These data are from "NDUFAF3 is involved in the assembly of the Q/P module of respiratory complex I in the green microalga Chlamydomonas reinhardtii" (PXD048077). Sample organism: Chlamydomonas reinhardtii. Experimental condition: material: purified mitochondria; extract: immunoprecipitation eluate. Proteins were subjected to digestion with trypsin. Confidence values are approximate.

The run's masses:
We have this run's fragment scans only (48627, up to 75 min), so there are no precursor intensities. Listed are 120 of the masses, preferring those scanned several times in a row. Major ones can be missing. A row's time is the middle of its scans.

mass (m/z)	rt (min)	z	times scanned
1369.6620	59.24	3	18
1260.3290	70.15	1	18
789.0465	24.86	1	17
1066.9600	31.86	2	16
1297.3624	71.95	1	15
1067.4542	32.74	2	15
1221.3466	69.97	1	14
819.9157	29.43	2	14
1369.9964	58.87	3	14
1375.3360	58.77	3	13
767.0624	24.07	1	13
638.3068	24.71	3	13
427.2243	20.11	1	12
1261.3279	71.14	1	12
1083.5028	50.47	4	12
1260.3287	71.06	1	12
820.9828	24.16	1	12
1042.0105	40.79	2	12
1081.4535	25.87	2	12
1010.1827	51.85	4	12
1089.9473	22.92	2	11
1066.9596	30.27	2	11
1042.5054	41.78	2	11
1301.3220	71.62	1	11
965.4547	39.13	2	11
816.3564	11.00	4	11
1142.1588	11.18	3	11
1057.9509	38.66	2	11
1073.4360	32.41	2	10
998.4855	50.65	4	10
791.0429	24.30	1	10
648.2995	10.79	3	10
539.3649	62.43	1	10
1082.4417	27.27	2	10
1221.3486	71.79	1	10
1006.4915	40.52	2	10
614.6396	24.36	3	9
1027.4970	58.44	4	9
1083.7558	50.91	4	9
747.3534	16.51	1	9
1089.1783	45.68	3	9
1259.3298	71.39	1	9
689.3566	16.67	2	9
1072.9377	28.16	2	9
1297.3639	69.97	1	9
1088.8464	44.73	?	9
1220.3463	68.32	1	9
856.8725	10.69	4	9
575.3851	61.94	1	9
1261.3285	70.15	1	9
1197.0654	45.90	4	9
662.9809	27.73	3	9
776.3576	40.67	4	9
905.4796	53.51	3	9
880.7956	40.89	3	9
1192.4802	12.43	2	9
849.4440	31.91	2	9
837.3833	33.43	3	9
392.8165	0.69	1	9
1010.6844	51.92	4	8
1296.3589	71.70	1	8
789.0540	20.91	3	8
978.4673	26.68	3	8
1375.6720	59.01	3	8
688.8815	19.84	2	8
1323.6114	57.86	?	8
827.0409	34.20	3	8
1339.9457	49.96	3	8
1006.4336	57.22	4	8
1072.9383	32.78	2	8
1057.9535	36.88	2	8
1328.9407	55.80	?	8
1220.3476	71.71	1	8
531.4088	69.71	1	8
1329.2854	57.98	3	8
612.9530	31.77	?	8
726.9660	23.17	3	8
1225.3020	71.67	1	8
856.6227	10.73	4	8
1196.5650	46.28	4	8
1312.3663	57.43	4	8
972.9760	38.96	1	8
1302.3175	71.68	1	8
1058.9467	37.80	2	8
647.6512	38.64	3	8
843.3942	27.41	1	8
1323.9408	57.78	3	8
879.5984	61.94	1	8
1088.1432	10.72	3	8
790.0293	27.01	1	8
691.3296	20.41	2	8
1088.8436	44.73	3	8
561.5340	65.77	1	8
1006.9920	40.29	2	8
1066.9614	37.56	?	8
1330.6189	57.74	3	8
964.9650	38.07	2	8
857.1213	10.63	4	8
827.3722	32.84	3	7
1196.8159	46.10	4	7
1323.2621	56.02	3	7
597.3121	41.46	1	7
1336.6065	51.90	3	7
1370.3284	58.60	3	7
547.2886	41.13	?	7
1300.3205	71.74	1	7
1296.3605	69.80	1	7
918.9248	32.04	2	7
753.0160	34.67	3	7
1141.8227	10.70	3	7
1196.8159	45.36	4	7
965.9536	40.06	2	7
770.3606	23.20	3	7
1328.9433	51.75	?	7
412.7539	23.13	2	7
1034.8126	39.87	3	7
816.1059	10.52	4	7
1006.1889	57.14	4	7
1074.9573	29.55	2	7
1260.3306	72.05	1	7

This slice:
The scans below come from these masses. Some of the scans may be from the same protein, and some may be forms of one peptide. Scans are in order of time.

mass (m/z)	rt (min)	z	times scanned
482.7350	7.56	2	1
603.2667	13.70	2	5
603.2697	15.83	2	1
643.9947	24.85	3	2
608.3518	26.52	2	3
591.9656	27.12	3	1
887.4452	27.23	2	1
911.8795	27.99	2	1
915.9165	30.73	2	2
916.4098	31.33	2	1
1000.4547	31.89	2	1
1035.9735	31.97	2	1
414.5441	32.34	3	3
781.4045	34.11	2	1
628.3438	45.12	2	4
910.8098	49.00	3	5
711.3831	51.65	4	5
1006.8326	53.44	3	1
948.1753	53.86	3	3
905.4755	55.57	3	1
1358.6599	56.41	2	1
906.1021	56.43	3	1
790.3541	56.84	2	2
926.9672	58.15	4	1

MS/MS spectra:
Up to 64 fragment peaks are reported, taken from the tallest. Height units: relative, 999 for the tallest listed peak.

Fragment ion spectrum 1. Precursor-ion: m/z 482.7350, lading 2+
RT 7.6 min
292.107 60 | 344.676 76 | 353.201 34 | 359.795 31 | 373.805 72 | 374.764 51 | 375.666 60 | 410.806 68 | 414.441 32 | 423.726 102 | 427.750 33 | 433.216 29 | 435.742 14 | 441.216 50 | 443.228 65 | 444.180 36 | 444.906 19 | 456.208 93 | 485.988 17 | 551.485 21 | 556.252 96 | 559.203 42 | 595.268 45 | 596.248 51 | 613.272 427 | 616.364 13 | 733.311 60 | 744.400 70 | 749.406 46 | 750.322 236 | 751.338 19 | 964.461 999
Peptide: TLHGDHER
Confidence: 99%
From: Acetyl-coenzyme A synthetase (CHLRE_07g353450v5, A8JFR9)
Annotated peaks: y6++ = 375.666; y3 = 441.216; y4 = 556.252; y5-H2O = 595.268; y5-NH3 = 596.248; y5 = 613.272; y6-NH3 = 733.311; y6 = 750.322; precursor = 964.461

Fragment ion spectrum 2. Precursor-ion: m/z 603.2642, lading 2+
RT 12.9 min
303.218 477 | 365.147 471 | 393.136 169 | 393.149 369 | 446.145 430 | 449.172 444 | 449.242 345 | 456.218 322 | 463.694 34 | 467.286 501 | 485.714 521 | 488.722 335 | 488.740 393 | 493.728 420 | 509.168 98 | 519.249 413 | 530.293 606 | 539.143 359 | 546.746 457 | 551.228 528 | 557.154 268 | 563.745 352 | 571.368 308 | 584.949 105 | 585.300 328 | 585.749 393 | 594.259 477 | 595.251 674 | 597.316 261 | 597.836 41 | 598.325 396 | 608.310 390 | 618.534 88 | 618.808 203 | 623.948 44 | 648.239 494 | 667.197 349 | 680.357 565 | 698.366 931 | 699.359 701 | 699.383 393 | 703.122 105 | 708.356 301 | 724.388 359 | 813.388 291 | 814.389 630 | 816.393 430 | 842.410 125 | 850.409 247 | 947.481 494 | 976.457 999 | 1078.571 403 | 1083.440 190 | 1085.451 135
Peptide: NDYDTMYKR
Confidence: 99%
From: Acetyl-coenzyme A synthetase (CHLRE_07g353450v5, A8JFR9)
Annotated peaks: y2 = 303.218; a3 = 365.147; b3 = 393.136; y3-NH3 = 449.242; y7++ = 488.740; precursor-H2O++ = 594.259; y4 = 597.316; y5-H2O = 680.357; y5 = 698.366; y6 = 813.388; y7 = 976.457

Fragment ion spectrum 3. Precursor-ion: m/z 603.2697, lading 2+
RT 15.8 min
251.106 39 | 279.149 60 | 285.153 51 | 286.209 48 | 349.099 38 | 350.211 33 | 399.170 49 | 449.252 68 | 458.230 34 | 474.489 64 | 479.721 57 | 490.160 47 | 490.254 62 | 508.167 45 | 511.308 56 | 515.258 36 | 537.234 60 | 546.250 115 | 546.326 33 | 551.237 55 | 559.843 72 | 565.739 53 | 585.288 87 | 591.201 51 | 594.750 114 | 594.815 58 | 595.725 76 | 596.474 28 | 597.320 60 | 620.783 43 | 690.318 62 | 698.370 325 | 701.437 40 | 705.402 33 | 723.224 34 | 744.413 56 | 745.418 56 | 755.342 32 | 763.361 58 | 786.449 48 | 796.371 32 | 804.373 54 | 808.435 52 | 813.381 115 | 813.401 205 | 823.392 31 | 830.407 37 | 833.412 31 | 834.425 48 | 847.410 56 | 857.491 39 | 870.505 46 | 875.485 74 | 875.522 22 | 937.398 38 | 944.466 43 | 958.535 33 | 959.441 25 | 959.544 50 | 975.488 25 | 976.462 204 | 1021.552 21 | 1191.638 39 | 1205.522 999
Same precursor as scan 2, but 3 min later. The peaks in common include scan 2's y4, y5, y6 and y7.
Peptide: NDYDTMYKR
Confidence: 99%
From: Acetyl-coenzyme A synthetase (CHLRE_07g353450v5, A8JFR9)
Annotated peaks: y3-NH3 = 449.252; y7-H2O++ = 479.721; b4-H2O = 490.160; b4 = 508.167; y8-H2O++ = 537.234; y8++ = 546.250; b5-H2O = 591.201; precursor-NH3++ = 594.750; y4 = 597.320; y5 = 698.370; b6-NH3 = 723.224; y6-NH3 = 796.371; y6 = 813.401; y7-NH3 = 959.441; y7 = 976.462

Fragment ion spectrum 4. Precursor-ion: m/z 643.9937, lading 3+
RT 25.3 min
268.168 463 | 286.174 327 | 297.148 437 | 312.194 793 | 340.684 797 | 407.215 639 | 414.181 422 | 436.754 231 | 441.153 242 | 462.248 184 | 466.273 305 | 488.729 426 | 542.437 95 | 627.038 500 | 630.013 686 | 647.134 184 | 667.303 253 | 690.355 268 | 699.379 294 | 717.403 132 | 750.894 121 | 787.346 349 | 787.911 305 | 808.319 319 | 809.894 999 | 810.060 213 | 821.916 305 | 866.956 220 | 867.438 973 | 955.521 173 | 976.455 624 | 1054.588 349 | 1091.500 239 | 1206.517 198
Peptide: TPLLATKNDYDTMYKR
Confidence: 90%
From: Acetyl-coenzyme A synthetase (CHLRE_07g353450v5, A8JFR9)
Annotated peaks: int. LAT = 286.174; b3 = 312.194; y5-H2O++ = 340.684; y3 = 466.273; y7++ = 488.729; y10++ = 667.303; y13++ = 809.894; y7 = 976.455; y8 = 1091.500

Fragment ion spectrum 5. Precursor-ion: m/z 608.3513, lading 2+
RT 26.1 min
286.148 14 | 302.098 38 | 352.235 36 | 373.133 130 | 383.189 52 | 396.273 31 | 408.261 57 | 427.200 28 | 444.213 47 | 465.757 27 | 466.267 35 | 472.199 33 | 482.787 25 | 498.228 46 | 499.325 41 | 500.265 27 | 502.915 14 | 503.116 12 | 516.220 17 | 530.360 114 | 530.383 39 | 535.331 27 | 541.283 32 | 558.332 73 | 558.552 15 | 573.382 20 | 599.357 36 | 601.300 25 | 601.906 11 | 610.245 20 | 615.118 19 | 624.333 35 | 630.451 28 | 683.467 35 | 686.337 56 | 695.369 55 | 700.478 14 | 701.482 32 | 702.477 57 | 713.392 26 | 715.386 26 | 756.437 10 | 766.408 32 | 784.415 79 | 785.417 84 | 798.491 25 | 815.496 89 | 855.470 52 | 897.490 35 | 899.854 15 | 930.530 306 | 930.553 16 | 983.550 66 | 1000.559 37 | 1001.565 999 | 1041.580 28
Peptide: TIADDAVKLAAK
Confidence: 90%
From: Acetyl-coenzyme A synthetase (CHLRE_07g353450v5, A8JFR9)
Annotated peaks: int. ADD = 302.098; int. ADDA = 373.133; b4-H2O = 383.189; y8++ = 408.261; b5-H2O = 498.228; b5 = 516.220; y5 = 530.360; precursor-H2O++ = 599.357; b7 = 686.337; y7 = 700.478; y8 = 815.496; y9 = 930.530; y10-H2O = 983.550; y10 = 1001.565

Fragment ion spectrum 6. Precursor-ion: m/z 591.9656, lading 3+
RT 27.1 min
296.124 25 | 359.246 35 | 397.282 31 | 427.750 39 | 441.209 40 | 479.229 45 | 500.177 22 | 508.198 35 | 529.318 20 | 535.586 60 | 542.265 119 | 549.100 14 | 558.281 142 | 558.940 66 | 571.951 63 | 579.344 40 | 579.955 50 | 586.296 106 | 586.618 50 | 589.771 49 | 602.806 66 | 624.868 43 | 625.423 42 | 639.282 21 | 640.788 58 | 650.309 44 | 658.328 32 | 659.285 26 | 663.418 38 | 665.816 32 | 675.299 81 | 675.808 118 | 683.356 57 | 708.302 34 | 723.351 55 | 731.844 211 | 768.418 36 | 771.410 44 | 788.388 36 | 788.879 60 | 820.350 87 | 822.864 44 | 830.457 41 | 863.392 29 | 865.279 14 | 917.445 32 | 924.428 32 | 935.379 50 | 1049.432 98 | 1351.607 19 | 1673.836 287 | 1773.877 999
Peptide: TPLLATKNDYDTMYK
Confidence: 99%
From: Acetyl-coenzyme A synthetase (CHLRE_07g353450v5, A8JFR9)
Annotated peaks: y3 = 441.209; y4 = 542.265; y14+++ = 558.281; b6-H2O = 579.344; precursor-NH3+++ = 586.296; y5-H2O = 639.282; b12-H2O++ = 658.328; y11++ = 675.299; y12++ = 731.844; y13++ = 788.388; y6 = 820.350; y7 = 935.379; y8 = 1049.432; precursor = 1773.877

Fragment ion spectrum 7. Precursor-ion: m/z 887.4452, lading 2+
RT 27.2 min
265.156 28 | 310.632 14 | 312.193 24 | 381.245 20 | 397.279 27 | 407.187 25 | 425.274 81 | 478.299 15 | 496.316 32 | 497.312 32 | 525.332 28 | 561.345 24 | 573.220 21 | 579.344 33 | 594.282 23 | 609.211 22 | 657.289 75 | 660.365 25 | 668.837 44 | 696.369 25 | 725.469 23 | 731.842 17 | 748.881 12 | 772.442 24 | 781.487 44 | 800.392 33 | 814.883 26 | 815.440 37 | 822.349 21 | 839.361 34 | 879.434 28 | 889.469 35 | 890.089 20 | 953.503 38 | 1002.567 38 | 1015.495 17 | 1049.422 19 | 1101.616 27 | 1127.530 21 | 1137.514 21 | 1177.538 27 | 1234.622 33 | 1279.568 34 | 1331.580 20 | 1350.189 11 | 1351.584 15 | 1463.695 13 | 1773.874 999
Peptide: TPLLATKNDYDTMYK
Confidence: 90%
From: Acetyl-coenzyme A synthetase (CHLRE_07g353450v5, A8JFR9)
Annotated peaks: b3 = 312.193; a4 = 397.279; b4 = 425.274; b5-H2O = 478.299; b5 = 496.316; b6-H2O = 579.344; y5 = 657.289; b7 = 725.469; y12++ = 731.842; y8 = 1049.422; y9 = 1177.538; y11-H2O = 1331.580; precursor = 1773.874

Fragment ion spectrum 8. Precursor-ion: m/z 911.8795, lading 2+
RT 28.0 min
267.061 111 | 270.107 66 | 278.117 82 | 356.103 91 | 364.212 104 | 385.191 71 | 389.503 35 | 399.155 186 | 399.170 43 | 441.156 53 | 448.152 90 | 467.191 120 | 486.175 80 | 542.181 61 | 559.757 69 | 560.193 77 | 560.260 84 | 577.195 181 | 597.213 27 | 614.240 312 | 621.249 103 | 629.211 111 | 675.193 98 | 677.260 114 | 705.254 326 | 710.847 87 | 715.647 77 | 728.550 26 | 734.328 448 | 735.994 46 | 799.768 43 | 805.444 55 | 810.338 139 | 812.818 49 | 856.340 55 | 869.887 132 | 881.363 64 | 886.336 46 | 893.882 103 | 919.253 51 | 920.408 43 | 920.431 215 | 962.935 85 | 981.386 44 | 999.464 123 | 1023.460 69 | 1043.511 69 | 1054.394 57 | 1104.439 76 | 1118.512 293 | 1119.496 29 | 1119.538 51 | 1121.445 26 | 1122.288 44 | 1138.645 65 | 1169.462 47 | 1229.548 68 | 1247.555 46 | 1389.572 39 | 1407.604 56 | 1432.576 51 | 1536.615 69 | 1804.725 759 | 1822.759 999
Peptide: QSAEC[Carbamidomethyl]EPTWLDSEDR
Confidence: 99%
From: Acetyl-coenzyme A synthetase (CHLRE_07g353450v5, A8JFR9)
Annotated peaks: b3-NH3 = 270.107; b4-NH3 = 399.155; int. SAEC[Carbamidomethyl] = 448.152; y9++ = 559.757; y9++ isotope = 560.260; y5 = 621.249; a6 = 677.260; b6 = 705.254; y6 = 734.328; b8-NH3 = 886.336; y7 = 920.408; y9 = 1118.512; y10-H2O = 1229.548; y10 = 1247.555; y11-H2O = 1389.572; y11 = 1407.604; y12 = 1536.615; precursor = 1822.759

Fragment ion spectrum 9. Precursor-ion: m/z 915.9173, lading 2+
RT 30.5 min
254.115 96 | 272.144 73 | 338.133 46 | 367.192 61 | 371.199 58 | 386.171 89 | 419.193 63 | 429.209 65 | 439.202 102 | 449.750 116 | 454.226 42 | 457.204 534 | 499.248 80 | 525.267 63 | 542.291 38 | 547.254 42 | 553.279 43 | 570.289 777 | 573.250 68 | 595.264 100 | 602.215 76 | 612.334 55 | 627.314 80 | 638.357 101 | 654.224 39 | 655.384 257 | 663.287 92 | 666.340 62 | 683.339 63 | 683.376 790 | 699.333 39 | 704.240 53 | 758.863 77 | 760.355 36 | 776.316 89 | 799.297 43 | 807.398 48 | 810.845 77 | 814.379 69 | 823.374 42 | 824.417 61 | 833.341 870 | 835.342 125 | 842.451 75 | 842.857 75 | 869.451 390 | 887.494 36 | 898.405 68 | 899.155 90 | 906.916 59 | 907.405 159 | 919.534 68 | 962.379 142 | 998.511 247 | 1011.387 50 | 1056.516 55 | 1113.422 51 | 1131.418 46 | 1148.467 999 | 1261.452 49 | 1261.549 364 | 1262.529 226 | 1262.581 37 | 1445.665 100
Peptide: GEQAALIWEGNDENER
Confidence: 99%
From: Acetyl-coenzyme A synthetase (CHLRE_07g353450v5, A8JFR9)
Annotated peaks: b4 = 386.171; a5 = 429.209; b5-H2O = 439.202; b5 = 457.204; a6 = 542.291; y4 = 547.254; b6 = 570.289; a7 = 655.384; b7-NH3 = 666.340; b7 = 683.376; y13++ = 758.863; y6 = 776.316; y14-NH3++ = 814.379; y7 = 833.341; b8 = 869.451; precursor-H2O++ = 906.916; precursor-NH3++ = 907.405; y8 = 962.379; b9 = 998.511; y9-NH3 = 1131.418; y9 = 1148.467; y10 = 1261.549; y12 = 1445.665

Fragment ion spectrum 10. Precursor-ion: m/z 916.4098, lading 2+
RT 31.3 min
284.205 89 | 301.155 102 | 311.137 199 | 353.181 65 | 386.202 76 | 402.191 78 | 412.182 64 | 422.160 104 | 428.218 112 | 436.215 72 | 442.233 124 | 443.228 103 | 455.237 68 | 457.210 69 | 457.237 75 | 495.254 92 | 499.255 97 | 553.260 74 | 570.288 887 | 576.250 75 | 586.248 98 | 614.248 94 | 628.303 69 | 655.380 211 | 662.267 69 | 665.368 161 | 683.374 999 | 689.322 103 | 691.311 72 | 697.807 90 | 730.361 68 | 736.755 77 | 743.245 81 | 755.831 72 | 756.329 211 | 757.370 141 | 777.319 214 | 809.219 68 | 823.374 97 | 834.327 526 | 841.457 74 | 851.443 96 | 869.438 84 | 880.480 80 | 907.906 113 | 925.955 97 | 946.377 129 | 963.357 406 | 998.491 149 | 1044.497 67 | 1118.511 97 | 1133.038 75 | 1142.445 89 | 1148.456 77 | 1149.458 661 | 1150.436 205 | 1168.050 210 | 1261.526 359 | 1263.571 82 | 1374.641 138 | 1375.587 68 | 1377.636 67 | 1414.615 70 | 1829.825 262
Against scan 9, this peptide measures about 0.99 Da heavier. Shared peaks include that scan's b5, b6, b7, b8 and b9. Shifted by that mass: scan 9's y7 to 834.327, y8 to 963.357, y9 to 1149.458.
Peptide: GEQAALIWEGN[Deamidated]DENER
Confidence: 90%
Alternatives: GEQAALIWEGNDEN[Deamidated]ER (5%)
Too few site-determining ions to place the modification firmly.
From: Acetyl-coenzyme A synthetase (CHLRE_07g353450v5, A8JFR9)
Annotated peaks (best match): b5 = 457.210; b6-NH3 = 553.260; b6 = 570.288; a7 = 655.380; y5 = 662.267; b7-H2O = 665.368; b7 = 683.374; y14++ = 823.374; y7 = 834.327; a8 = 841.457; b8-H2O = 851.443; b8 = 869.438; precursor-NH3++ = 907.906; y8 = 963.357; b9 = 998.491; y9 = 1149.458; y11 = 1375.587; b13 = 1414.615

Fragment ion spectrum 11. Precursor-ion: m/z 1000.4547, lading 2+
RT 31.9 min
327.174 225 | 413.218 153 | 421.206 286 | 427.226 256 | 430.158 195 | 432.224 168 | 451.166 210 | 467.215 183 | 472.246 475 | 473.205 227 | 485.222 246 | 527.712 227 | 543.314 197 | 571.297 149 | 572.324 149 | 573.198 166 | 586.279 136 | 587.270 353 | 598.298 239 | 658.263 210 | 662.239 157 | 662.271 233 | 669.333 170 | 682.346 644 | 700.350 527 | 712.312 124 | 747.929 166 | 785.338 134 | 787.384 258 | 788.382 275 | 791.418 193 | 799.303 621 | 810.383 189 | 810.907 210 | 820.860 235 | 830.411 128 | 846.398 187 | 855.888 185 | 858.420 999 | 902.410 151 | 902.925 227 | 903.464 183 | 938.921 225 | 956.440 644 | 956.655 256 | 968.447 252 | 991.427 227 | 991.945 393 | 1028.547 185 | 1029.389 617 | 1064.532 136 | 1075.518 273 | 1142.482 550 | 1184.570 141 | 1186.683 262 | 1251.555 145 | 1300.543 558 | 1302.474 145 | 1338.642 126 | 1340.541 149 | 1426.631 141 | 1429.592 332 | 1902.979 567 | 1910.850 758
Peptide: IGTAEVESALTEHPDC[Carbamidomethyl]AEA
Confidence: 99%
From: Acetyl-coenzyme A synthetase (CHLRE_07g353450v5, A8JFR9)
Annotated peaks: b5 = 472.246; int. PDC[Carbamidomethyl]AE = 573.198; y6 = 662.239; b7-H2O = 682.346; b7 = 700.350; b8 = 787.384; y7 = 799.303; b16++ = 855.888; b9 = 858.420; precursor-H2O++ = 991.427; precursor-NH3++ = 991.945; y9 = 1029.389; y10 = 1142.482; y12 = 1300.543; b13 = 1338.642; y13 = 1429.592; b18 = 1910.850

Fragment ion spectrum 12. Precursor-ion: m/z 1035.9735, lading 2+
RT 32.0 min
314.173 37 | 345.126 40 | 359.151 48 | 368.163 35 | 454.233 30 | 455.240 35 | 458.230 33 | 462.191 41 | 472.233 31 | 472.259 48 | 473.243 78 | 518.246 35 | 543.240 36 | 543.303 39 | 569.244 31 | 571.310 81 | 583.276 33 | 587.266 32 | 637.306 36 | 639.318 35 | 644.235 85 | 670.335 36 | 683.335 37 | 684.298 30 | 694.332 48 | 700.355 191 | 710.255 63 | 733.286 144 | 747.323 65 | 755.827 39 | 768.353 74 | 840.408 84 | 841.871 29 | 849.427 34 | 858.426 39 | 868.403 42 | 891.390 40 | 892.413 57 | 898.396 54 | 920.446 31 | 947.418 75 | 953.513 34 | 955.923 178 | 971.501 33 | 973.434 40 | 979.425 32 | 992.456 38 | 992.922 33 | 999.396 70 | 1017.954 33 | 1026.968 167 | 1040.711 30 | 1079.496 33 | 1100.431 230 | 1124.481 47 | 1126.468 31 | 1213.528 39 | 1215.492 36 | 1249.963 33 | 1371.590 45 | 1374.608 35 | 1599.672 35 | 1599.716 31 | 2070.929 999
Relative to scan 11, the neutral mass is about 71.04 Da heavier. Recurring here: that scan's b7 and b9. Shifted by that mass, divided by the ion's charge: that scan's b16++ to 891.390 (b17++ here), y6 to 733.286 (y7 here), y9 to 1100.431 (y10 here), y10 to 1213.528 (y11 here), y12 to 1371.590 (y13 here).
Peptide: IGTAEVESALTEHPDC[Carbamidomethyl]AEAA
Confidence: 99%
From: Acetyl-coenzyme A synthetase (CHLRE_07g353450v5, A8JFR9)
Annotated peaks: b5-H2O = 454.233; b5 = 472.233; b6 = 571.310; int. PDC[Carbamidomethyl]AEA = 644.235; b7 = 700.355; y7 = 733.286; b9-H2O = 840.408; b9 = 858.426; b17++ = 891.390; b18++ = 955.923; b10 = 971.501; y19++ = 979.425; y9 = 999.396; precursor-H2O++ = 1026.968; y10 = 1100.431; y11 = 1213.528; y13 = 1371.590; y15 = 1599.716; precursor = 2070.929

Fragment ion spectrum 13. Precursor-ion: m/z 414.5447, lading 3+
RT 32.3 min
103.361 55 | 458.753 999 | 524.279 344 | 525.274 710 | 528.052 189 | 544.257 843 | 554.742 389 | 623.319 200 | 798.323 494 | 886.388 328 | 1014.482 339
Peptide: GHMAANTDIRR
Confidence: 90%
From: Acetyl-coenzyme A synthetase (CHLRE_07g353450v5, A8JFR9)
Annotated peaks: y8++ = 458.753; y9++ = 524.279; b8 = 798.323

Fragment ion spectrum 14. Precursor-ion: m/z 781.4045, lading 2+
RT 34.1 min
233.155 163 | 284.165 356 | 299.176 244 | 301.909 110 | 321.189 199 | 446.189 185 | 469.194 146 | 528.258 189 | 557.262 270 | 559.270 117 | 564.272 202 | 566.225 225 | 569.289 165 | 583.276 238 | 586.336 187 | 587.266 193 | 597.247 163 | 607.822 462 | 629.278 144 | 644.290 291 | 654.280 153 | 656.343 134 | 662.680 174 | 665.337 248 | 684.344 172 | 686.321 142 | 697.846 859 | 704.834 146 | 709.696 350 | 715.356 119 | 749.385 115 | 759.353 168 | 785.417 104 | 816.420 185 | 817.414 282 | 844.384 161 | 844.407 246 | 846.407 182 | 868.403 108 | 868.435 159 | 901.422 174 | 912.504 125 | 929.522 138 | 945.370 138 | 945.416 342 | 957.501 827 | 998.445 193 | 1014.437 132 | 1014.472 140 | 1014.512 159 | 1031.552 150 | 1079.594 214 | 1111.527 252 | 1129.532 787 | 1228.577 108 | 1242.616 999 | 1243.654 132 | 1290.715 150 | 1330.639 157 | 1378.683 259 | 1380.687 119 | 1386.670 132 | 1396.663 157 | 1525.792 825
Peptide: IASGEEKELGDISTL
Confidence: 99%
From: Acetyl-coenzyme A synthetase (CHLRE_07g353450v5, A8JFR9)
Annotated peaks: a6 = 559.270; b6 = 587.266; b13++ = 665.337; b7 = 715.356; b8 = 844.407; b9 = 957.501; b10 = 1014.512; b11-H2O = 1111.527; b11 = 1129.532; b12 = 1242.616

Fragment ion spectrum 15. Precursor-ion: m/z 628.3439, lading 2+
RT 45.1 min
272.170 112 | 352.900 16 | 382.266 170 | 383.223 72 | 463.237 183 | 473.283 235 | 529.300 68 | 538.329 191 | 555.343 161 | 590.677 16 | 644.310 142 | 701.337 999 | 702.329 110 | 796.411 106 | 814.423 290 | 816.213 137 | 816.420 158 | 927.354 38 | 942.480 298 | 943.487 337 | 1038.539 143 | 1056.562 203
Peptide: SLLQLGDAWPR
Confidence: 99%
From: Acetyl-coenzyme A synthetase (CHLRE_07g353450v5, A8JFR9)
Annotated peaks: y2 = 272.170; y8-NH3++ = 463.237; b5-NH3 = 538.329; b5 = 555.343; y5 = 644.310; y6 = 701.337; y7-H2O = 796.411; y7 = 814.423; y8 = 942.480; y8 isotope = 943.487; y9-NH3 = 1038.539

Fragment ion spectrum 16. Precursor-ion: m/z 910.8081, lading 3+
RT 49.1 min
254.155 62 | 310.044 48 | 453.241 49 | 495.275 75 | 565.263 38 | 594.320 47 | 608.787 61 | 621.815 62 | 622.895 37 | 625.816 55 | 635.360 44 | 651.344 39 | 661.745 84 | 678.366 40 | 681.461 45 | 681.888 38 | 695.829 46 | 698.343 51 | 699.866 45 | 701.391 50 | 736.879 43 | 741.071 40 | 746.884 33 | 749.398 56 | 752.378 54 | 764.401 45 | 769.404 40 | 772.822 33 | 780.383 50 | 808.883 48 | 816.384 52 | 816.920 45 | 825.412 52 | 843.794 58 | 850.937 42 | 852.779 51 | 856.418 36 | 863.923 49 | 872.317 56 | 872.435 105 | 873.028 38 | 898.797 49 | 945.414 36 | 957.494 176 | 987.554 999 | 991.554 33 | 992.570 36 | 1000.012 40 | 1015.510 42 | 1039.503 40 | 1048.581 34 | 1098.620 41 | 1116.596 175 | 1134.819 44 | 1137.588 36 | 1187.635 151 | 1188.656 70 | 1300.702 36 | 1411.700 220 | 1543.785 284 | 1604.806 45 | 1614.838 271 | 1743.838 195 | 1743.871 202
Peptide: IASGEEKELGDISTLAEPGVVDM[Oxidation]LIK
Confidence: 85%
From: Acetyl-coenzyme A synthetase (CHLRE_07g353450v5, A8JFR9)
Annotated peaks: y11++ = 594.320; b12++ = 621.815; y13++ = 701.391; b17-NH3++ = 863.923; b17++ = 872.435; b9 = 957.494; y9 = 987.554; y19-NH3++ = 1000.012; y10 = 1116.596; y11 = 1187.635; b15 = 1543.785; b17 = 1743.871

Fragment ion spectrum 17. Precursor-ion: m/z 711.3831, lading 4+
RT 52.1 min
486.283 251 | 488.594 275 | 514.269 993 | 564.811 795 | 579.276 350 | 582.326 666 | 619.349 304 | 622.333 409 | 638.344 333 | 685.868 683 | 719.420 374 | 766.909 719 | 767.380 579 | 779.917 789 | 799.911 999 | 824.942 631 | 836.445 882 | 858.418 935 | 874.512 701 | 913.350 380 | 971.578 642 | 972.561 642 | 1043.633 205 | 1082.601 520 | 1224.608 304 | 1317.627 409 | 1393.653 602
Peptide: KIASGEEKELGDISTLAEPGVVDMLIK
Confidence: 60%
From: Acetyl-coenzyme A synthetase (CHLRE_07g353450v5, A8JFR9), if the peptide is right
Annotated peaks: y9++ = 486.283; y5 = 619.349; b13++ = 685.868; b15++ = 779.917; b16++ = 836.445; y8 = 874.512; y9 = 971.578; y10-H2O = 1082.601

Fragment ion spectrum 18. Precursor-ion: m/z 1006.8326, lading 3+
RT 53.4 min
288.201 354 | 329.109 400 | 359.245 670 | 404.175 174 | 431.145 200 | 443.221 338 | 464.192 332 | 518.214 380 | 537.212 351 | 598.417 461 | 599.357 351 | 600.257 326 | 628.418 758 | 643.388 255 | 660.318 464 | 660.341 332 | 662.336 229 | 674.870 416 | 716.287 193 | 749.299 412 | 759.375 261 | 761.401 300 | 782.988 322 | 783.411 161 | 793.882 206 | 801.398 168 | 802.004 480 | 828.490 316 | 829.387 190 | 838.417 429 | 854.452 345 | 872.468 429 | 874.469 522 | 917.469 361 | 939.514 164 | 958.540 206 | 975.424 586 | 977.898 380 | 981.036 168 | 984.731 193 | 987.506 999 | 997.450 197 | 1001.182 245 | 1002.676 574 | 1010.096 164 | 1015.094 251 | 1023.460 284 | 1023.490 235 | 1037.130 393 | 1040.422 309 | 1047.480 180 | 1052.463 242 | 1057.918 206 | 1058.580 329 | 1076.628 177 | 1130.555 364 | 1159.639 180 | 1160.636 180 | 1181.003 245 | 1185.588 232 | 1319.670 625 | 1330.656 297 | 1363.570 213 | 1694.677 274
Peptide: FGVC[Carbamidomethyl]PVVLDPTTGNEIC[Carbamidomethyl]TTEAEGVLALR
Confidence: 99%
From: Acetyl-coenzyme A synthetase (CHLRE_07g353450v5, A8JFR9)
Annotated peaks: y2 = 288.201; y3 = 359.245; b4 = 464.192; int. PTTGNE = 600.257; y6 = 628.418; b6 = 660.318; y12++ = 660.341; b7 = 759.375; y8 = 828.490; y15++ = 838.417; b8-H2O = 854.452; b8 = 872.468; y17++ = 917.469; y9-H2O = 939.514; b9 = 987.506; y10 = 1058.580; y21++ = 1130.555; y11 = 1159.639; y11 isotope = 1160.636; b11 = 1185.588; y12 = 1319.670

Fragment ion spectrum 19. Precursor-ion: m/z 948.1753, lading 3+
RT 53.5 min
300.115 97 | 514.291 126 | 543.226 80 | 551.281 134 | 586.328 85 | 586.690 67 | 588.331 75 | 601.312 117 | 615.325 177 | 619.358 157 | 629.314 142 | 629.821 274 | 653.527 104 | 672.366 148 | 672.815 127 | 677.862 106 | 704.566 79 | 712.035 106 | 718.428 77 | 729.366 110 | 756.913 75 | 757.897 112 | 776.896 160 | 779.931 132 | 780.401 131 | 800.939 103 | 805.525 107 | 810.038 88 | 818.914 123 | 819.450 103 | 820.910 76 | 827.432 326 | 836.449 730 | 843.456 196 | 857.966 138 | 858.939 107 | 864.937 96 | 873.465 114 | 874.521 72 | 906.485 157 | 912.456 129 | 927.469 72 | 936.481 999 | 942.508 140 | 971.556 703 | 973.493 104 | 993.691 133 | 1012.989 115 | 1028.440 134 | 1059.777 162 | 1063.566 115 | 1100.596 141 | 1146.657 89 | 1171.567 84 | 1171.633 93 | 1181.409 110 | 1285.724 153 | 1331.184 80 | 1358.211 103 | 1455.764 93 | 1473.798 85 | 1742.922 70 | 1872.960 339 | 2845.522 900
Peptide: KIASGEEKELGDISTLAEPGVVDMLIK
Confidence: 90%
From: Acetyl-coenzyme A synthetase (CHLRE_07g353450v5, A8JFR9)
Annotated peaks: b6 = 586.328; y5 = 619.358; b12++ = 629.314; y6 = 718.428; b14++ = 729.366; b16-H2O++ = 827.432; b16++ = 836.449; b8 = 843.456; y8 = 874.521; b18-H2O++ = 927.469; b18++ = 936.481; precursor-NH3+++ = 942.508; y9 = 971.556; y10 = 1100.596; y11 = 1171.633; y14-NH3 = 1455.764; b17 = 1742.922

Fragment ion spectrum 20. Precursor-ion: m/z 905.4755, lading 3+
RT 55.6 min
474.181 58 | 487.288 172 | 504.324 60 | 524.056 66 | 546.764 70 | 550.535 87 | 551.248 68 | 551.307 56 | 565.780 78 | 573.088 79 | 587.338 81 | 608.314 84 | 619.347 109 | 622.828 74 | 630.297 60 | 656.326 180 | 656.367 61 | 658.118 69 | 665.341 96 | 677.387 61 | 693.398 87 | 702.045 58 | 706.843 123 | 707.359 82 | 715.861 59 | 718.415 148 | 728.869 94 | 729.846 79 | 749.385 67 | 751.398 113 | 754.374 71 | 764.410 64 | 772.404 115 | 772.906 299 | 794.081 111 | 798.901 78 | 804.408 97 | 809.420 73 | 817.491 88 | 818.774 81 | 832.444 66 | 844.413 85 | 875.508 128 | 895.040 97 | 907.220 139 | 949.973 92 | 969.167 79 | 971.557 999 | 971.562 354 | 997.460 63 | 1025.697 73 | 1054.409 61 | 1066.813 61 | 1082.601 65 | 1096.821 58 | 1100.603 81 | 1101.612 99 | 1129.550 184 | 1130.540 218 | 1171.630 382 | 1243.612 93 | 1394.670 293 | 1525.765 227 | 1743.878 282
Relative to scan 16, the neutral mass is about 16.00 Da lighter. Shared peaks include scan 16's b17. Moved by the same mass, divided by the ion's charge: that scan's y9 to 971.557, y10 to 1100.603, y11 to 1171.630, y13++ to 693.398.
Peptide: IASGEEKELGDISTLAEPGVVDMLIK
Confidence: 90%
From: Acetyl-coenzyme A synthetase (CHLRE_07g353450v5, A8JFR9)
Annotated peaks: y4-NH3 = 487.288; y4 = 504.324; y5 = 619.347; b13-H2O++ = 656.326; b13++ = 665.341; y13++ = 693.398; b14-H2O++ = 706.843; b14-NH3++ = 707.359; b14++ = 715.861; y6 = 718.415; b15++ = 772.404; b16-H2O++ = 798.901; y7 = 817.491; b8 = 844.413; y9 = 971.557; y10-H2O = 1082.601; y10 = 1100.603; y10 isotope = 1101.612; b11 = 1129.550; y11 = 1171.630; b15-H2O = 1525.765; b17 = 1743.878

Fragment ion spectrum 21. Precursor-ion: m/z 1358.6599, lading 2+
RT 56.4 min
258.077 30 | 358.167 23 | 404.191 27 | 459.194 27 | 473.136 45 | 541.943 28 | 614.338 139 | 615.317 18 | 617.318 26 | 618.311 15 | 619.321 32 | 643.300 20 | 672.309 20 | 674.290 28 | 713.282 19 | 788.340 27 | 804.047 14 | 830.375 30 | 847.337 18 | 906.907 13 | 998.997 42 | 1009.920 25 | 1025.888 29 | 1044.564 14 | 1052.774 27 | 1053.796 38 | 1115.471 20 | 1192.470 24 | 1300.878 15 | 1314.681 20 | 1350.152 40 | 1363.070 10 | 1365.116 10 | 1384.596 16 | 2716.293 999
Peptide: C[Carbamidomethyl]PVVDTWWQTETGNAMLIPLPC[Carbamidomethyl]K
Confidence: 60%
From: Acetyl-coenzyme A synthetase (CHLRE_07g353450v5, A8JFR9), if the peptide is right
Annotated peaks: y3 = 404.191; y5 = 614.338; b6 = 672.309; y12 = 1314.681; precursor-NH3++ = 1350.152; b11-H2O = 1384.596; precursor = 2716.293

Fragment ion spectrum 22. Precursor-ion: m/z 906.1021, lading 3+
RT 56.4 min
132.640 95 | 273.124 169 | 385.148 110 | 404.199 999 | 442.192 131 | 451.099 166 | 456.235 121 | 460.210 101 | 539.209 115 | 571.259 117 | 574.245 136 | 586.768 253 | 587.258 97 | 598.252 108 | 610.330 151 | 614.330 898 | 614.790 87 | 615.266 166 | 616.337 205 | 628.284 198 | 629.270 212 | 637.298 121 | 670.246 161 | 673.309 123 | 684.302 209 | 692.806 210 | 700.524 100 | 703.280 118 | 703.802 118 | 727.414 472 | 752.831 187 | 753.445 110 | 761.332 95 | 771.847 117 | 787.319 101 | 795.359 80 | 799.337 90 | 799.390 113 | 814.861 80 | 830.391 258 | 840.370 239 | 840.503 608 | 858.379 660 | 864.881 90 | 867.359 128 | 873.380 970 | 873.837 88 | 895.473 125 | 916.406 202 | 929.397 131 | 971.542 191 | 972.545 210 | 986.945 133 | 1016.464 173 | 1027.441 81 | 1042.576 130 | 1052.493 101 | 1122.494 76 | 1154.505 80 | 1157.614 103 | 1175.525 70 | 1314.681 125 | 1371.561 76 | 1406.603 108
Peptide: C[Carbamidomethyl]PVVDTWWQTETGNAMLIPLPC[Carbamidomethyl]K
Confidence: 90%
From: Acetyl-coenzyme A synthetase (CHLRE_07g353450v5, A8JFR9)
Annotated peaks: y3 = 404.199; b4 = 456.235; b5 = 571.259; y5 = 614.330; y6 = 727.414; a7 = 830.391; b7-H2O = 840.370; y7 = 840.503; b7 = 858.379; y8 = 971.542; y8 isotope = 972.545; y9 = 1042.576; b9-H2O = 1154.505; y12 = 1314.681

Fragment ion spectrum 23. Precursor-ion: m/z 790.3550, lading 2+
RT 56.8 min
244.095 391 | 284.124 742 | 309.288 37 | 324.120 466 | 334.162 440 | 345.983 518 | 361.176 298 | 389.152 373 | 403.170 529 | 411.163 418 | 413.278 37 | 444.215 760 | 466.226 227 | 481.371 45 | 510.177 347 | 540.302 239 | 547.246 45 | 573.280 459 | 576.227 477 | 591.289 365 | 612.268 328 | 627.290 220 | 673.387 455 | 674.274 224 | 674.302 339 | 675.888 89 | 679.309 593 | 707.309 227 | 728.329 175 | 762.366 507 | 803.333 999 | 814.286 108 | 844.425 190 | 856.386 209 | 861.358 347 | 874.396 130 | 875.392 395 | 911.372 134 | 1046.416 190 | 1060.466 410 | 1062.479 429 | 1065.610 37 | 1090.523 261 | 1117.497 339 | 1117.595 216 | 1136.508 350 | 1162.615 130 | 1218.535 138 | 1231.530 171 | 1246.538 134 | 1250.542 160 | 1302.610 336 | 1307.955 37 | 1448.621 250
Peptide: SIQDPEGFWGEMAL
Confidence: 85%
From: Acetyl-coenzyme A synthetase (CHLRE_07g353450v5, A8JFR9)
Annotated peaks: b4 = 444.215; b8-H2O = 856.386; b8 = 874.396; b9 = 1060.466; b10 = 1117.497; y10 = 1136.508; b11 = 1246.538; b13 = 1448.621

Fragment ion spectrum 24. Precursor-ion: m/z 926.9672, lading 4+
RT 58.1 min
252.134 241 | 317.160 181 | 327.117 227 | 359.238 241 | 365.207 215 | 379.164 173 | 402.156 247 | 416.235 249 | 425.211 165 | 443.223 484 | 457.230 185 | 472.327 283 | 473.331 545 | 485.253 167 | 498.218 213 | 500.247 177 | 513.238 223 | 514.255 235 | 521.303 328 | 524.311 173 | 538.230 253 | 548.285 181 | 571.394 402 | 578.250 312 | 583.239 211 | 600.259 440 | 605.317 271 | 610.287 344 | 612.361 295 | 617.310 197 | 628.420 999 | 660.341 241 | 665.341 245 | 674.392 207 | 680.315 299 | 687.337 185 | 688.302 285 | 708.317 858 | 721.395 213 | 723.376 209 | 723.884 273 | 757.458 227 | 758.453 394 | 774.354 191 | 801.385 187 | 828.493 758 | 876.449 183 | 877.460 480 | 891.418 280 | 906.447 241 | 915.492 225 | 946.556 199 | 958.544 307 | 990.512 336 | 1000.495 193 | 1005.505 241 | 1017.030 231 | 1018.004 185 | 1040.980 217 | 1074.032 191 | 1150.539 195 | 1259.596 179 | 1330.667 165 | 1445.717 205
Compared with scan 18, this peptide measures about 686.36 Da heavier. The peaks in common include scan 18's y3, y6, y8 and y12++. Moved by the same mass: scan 18's b4 to 1150.539 (b12 here), b7 to 1445.717 (b15 here).
Peptide: AGSAGVPFFGVC[Carbamidomethyl]PVVLDPTTGNEIC[Carbamidomethyl]TTEAEGVLALR
Confidence: 90%
From: Acetyl-coenzyme A synthetase (CHLRE_07g353450v5, A8JFR9)
Annotated peaks: y3 = 359.238; b6-H2O = 425.211; b6 = 443.223; y4 = 472.327; int. PVVLD = 524.311; int. PFFGV = 548.285; y5 = 571.394; y6 = 628.420; y12++ = 660.341; b8 = 687.337; int. PFFGVC[Carbamidomethyl] = 708.317; y7 = 757.458; y8 = 828.493; b11 = 990.512; y20++ = 1074.032; b12 = 1150.539; b15 = 1445.717

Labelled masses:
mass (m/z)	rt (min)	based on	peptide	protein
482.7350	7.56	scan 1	TLHGDHER	Acetyl-coenzyme A synthetase (A8JFR9)
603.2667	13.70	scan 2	NDYDTMYKR	Acetyl-coenzyme A synthetase (A8JFR9)
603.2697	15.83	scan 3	NDYDTMYKR	Acetyl-coenzyme A synthetase (A8JFR9)
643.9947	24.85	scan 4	TPLLATKNDYDTMYKR	Acetyl-coenzyme A synthetase (A8JFR9)
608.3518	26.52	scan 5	TIADDAVKLAAK	Acetyl-coenzyme A synthetase (A8JFR9)
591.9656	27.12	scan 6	TPLLATKNDYDTMYK	Acetyl-coenzyme A synthetase (A8JFR9)
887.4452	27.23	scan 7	TPLLATKNDYDTMYK	Acetyl-coenzyme A synthetase (A8JFR9)
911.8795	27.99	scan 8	QSAEC[Carbamidomethyl]EPTWLDSEDR	Acetyl-coenzyme A synthetase (A8JFR9)
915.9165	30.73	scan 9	GEQAALIWEGNDENER	Acetyl-coenzyme A synthetase (A8JFR9)
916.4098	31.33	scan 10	GEQAALIWEGN[Deamidated]DENER (site uncertain)	Acetyl-coenzyme A synthetase (A8JFR9)
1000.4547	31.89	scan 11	IGTAEVESALTEHPDC[Carbamidomethyl]AEA	Acetyl-coenzyme A synthetase (A8JFR9)
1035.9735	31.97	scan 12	IGTAEVESALTEHPDC[Carbamidomethyl]AEAA	Acetyl-coenzyme A synthetase (A8JFR9)
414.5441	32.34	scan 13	GHMAANTDIRR	Acetyl-coenzyme A synthetase (A8JFR9)
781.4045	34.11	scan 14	IASGEEKELGDISTL	Acetyl-coenzyme A synthetase (A8JFR9)
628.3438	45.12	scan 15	SLLQLGDAWPR	Acetyl-coenzyme A synthetase (A8JFR9)
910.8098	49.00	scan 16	IASGEEKELGDISTLAEPGVVDM[Oxidation]LIK	Acetyl-coenzyme A synthetase (A8JFR9)
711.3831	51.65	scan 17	KIASGEEKELGDISTLAEPGVVDMLIK (uncertain)	Acetyl-coenzyme A synthetase (A8JFR9), if the peptide is right
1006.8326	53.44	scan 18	FGVC[Carbamidomethyl]PVVLDPTTGNEIC[Carbamidomethyl]TTEAEGVLALR	Acetyl-coenzyme A synthetase (A8JFR9)
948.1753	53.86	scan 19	KIASGEEKELGDISTLAEPGVVDMLIK	Acetyl-coenzyme A synthetase (A8JFR9)
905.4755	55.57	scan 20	IASGEEKELGDISTLAEPGVVDMLIK	Acetyl-coenzyme A synthetase (A8JFR9)
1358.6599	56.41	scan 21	C[Carbamidomethyl]PVVDTWWQTETGNAMLIPLPC[Carbamidomethyl]K (uncertain)	Acetyl-coenzyme A synthetase (A8JFR9), if the peptide is right
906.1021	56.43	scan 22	C[Carbamidomethyl]PVVDTWWQTETGNAMLIPLPC[Carbamidomethyl]K	Acetyl-coenzyme A synthetase (A8JFR9)
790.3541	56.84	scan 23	SIQDPEGFWGEMAL	Acetyl-coenzyme A synthetase (A8JFR9)
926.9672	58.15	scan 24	AGSAGVPFFGVC[Carbamidomethyl]PVVLDPTTGNEIC[Carbamidomethyl]TTEAEGVLALR	Acetyl-coenzyme A synthetase (A8JFR9)

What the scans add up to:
- Scans 1, 2, 3, 4, 5, 6, 7, 8, 9, 10, 11, 12, 13, 14, 15, 16, 18, 19, 20, 22, 23 and 24: 18 peptides of Acetyl-coenzyme A synthetase (CHLRE_07g353450v5, A8JFR9). These scans cover residues 21-50, 62-72, 101-116, 211-222, 261-275, 380-390, 424-446, 452-487, 496-503, 547-566 and 637-663 of its 667 residues. Scans 17 and 21 may belong here too.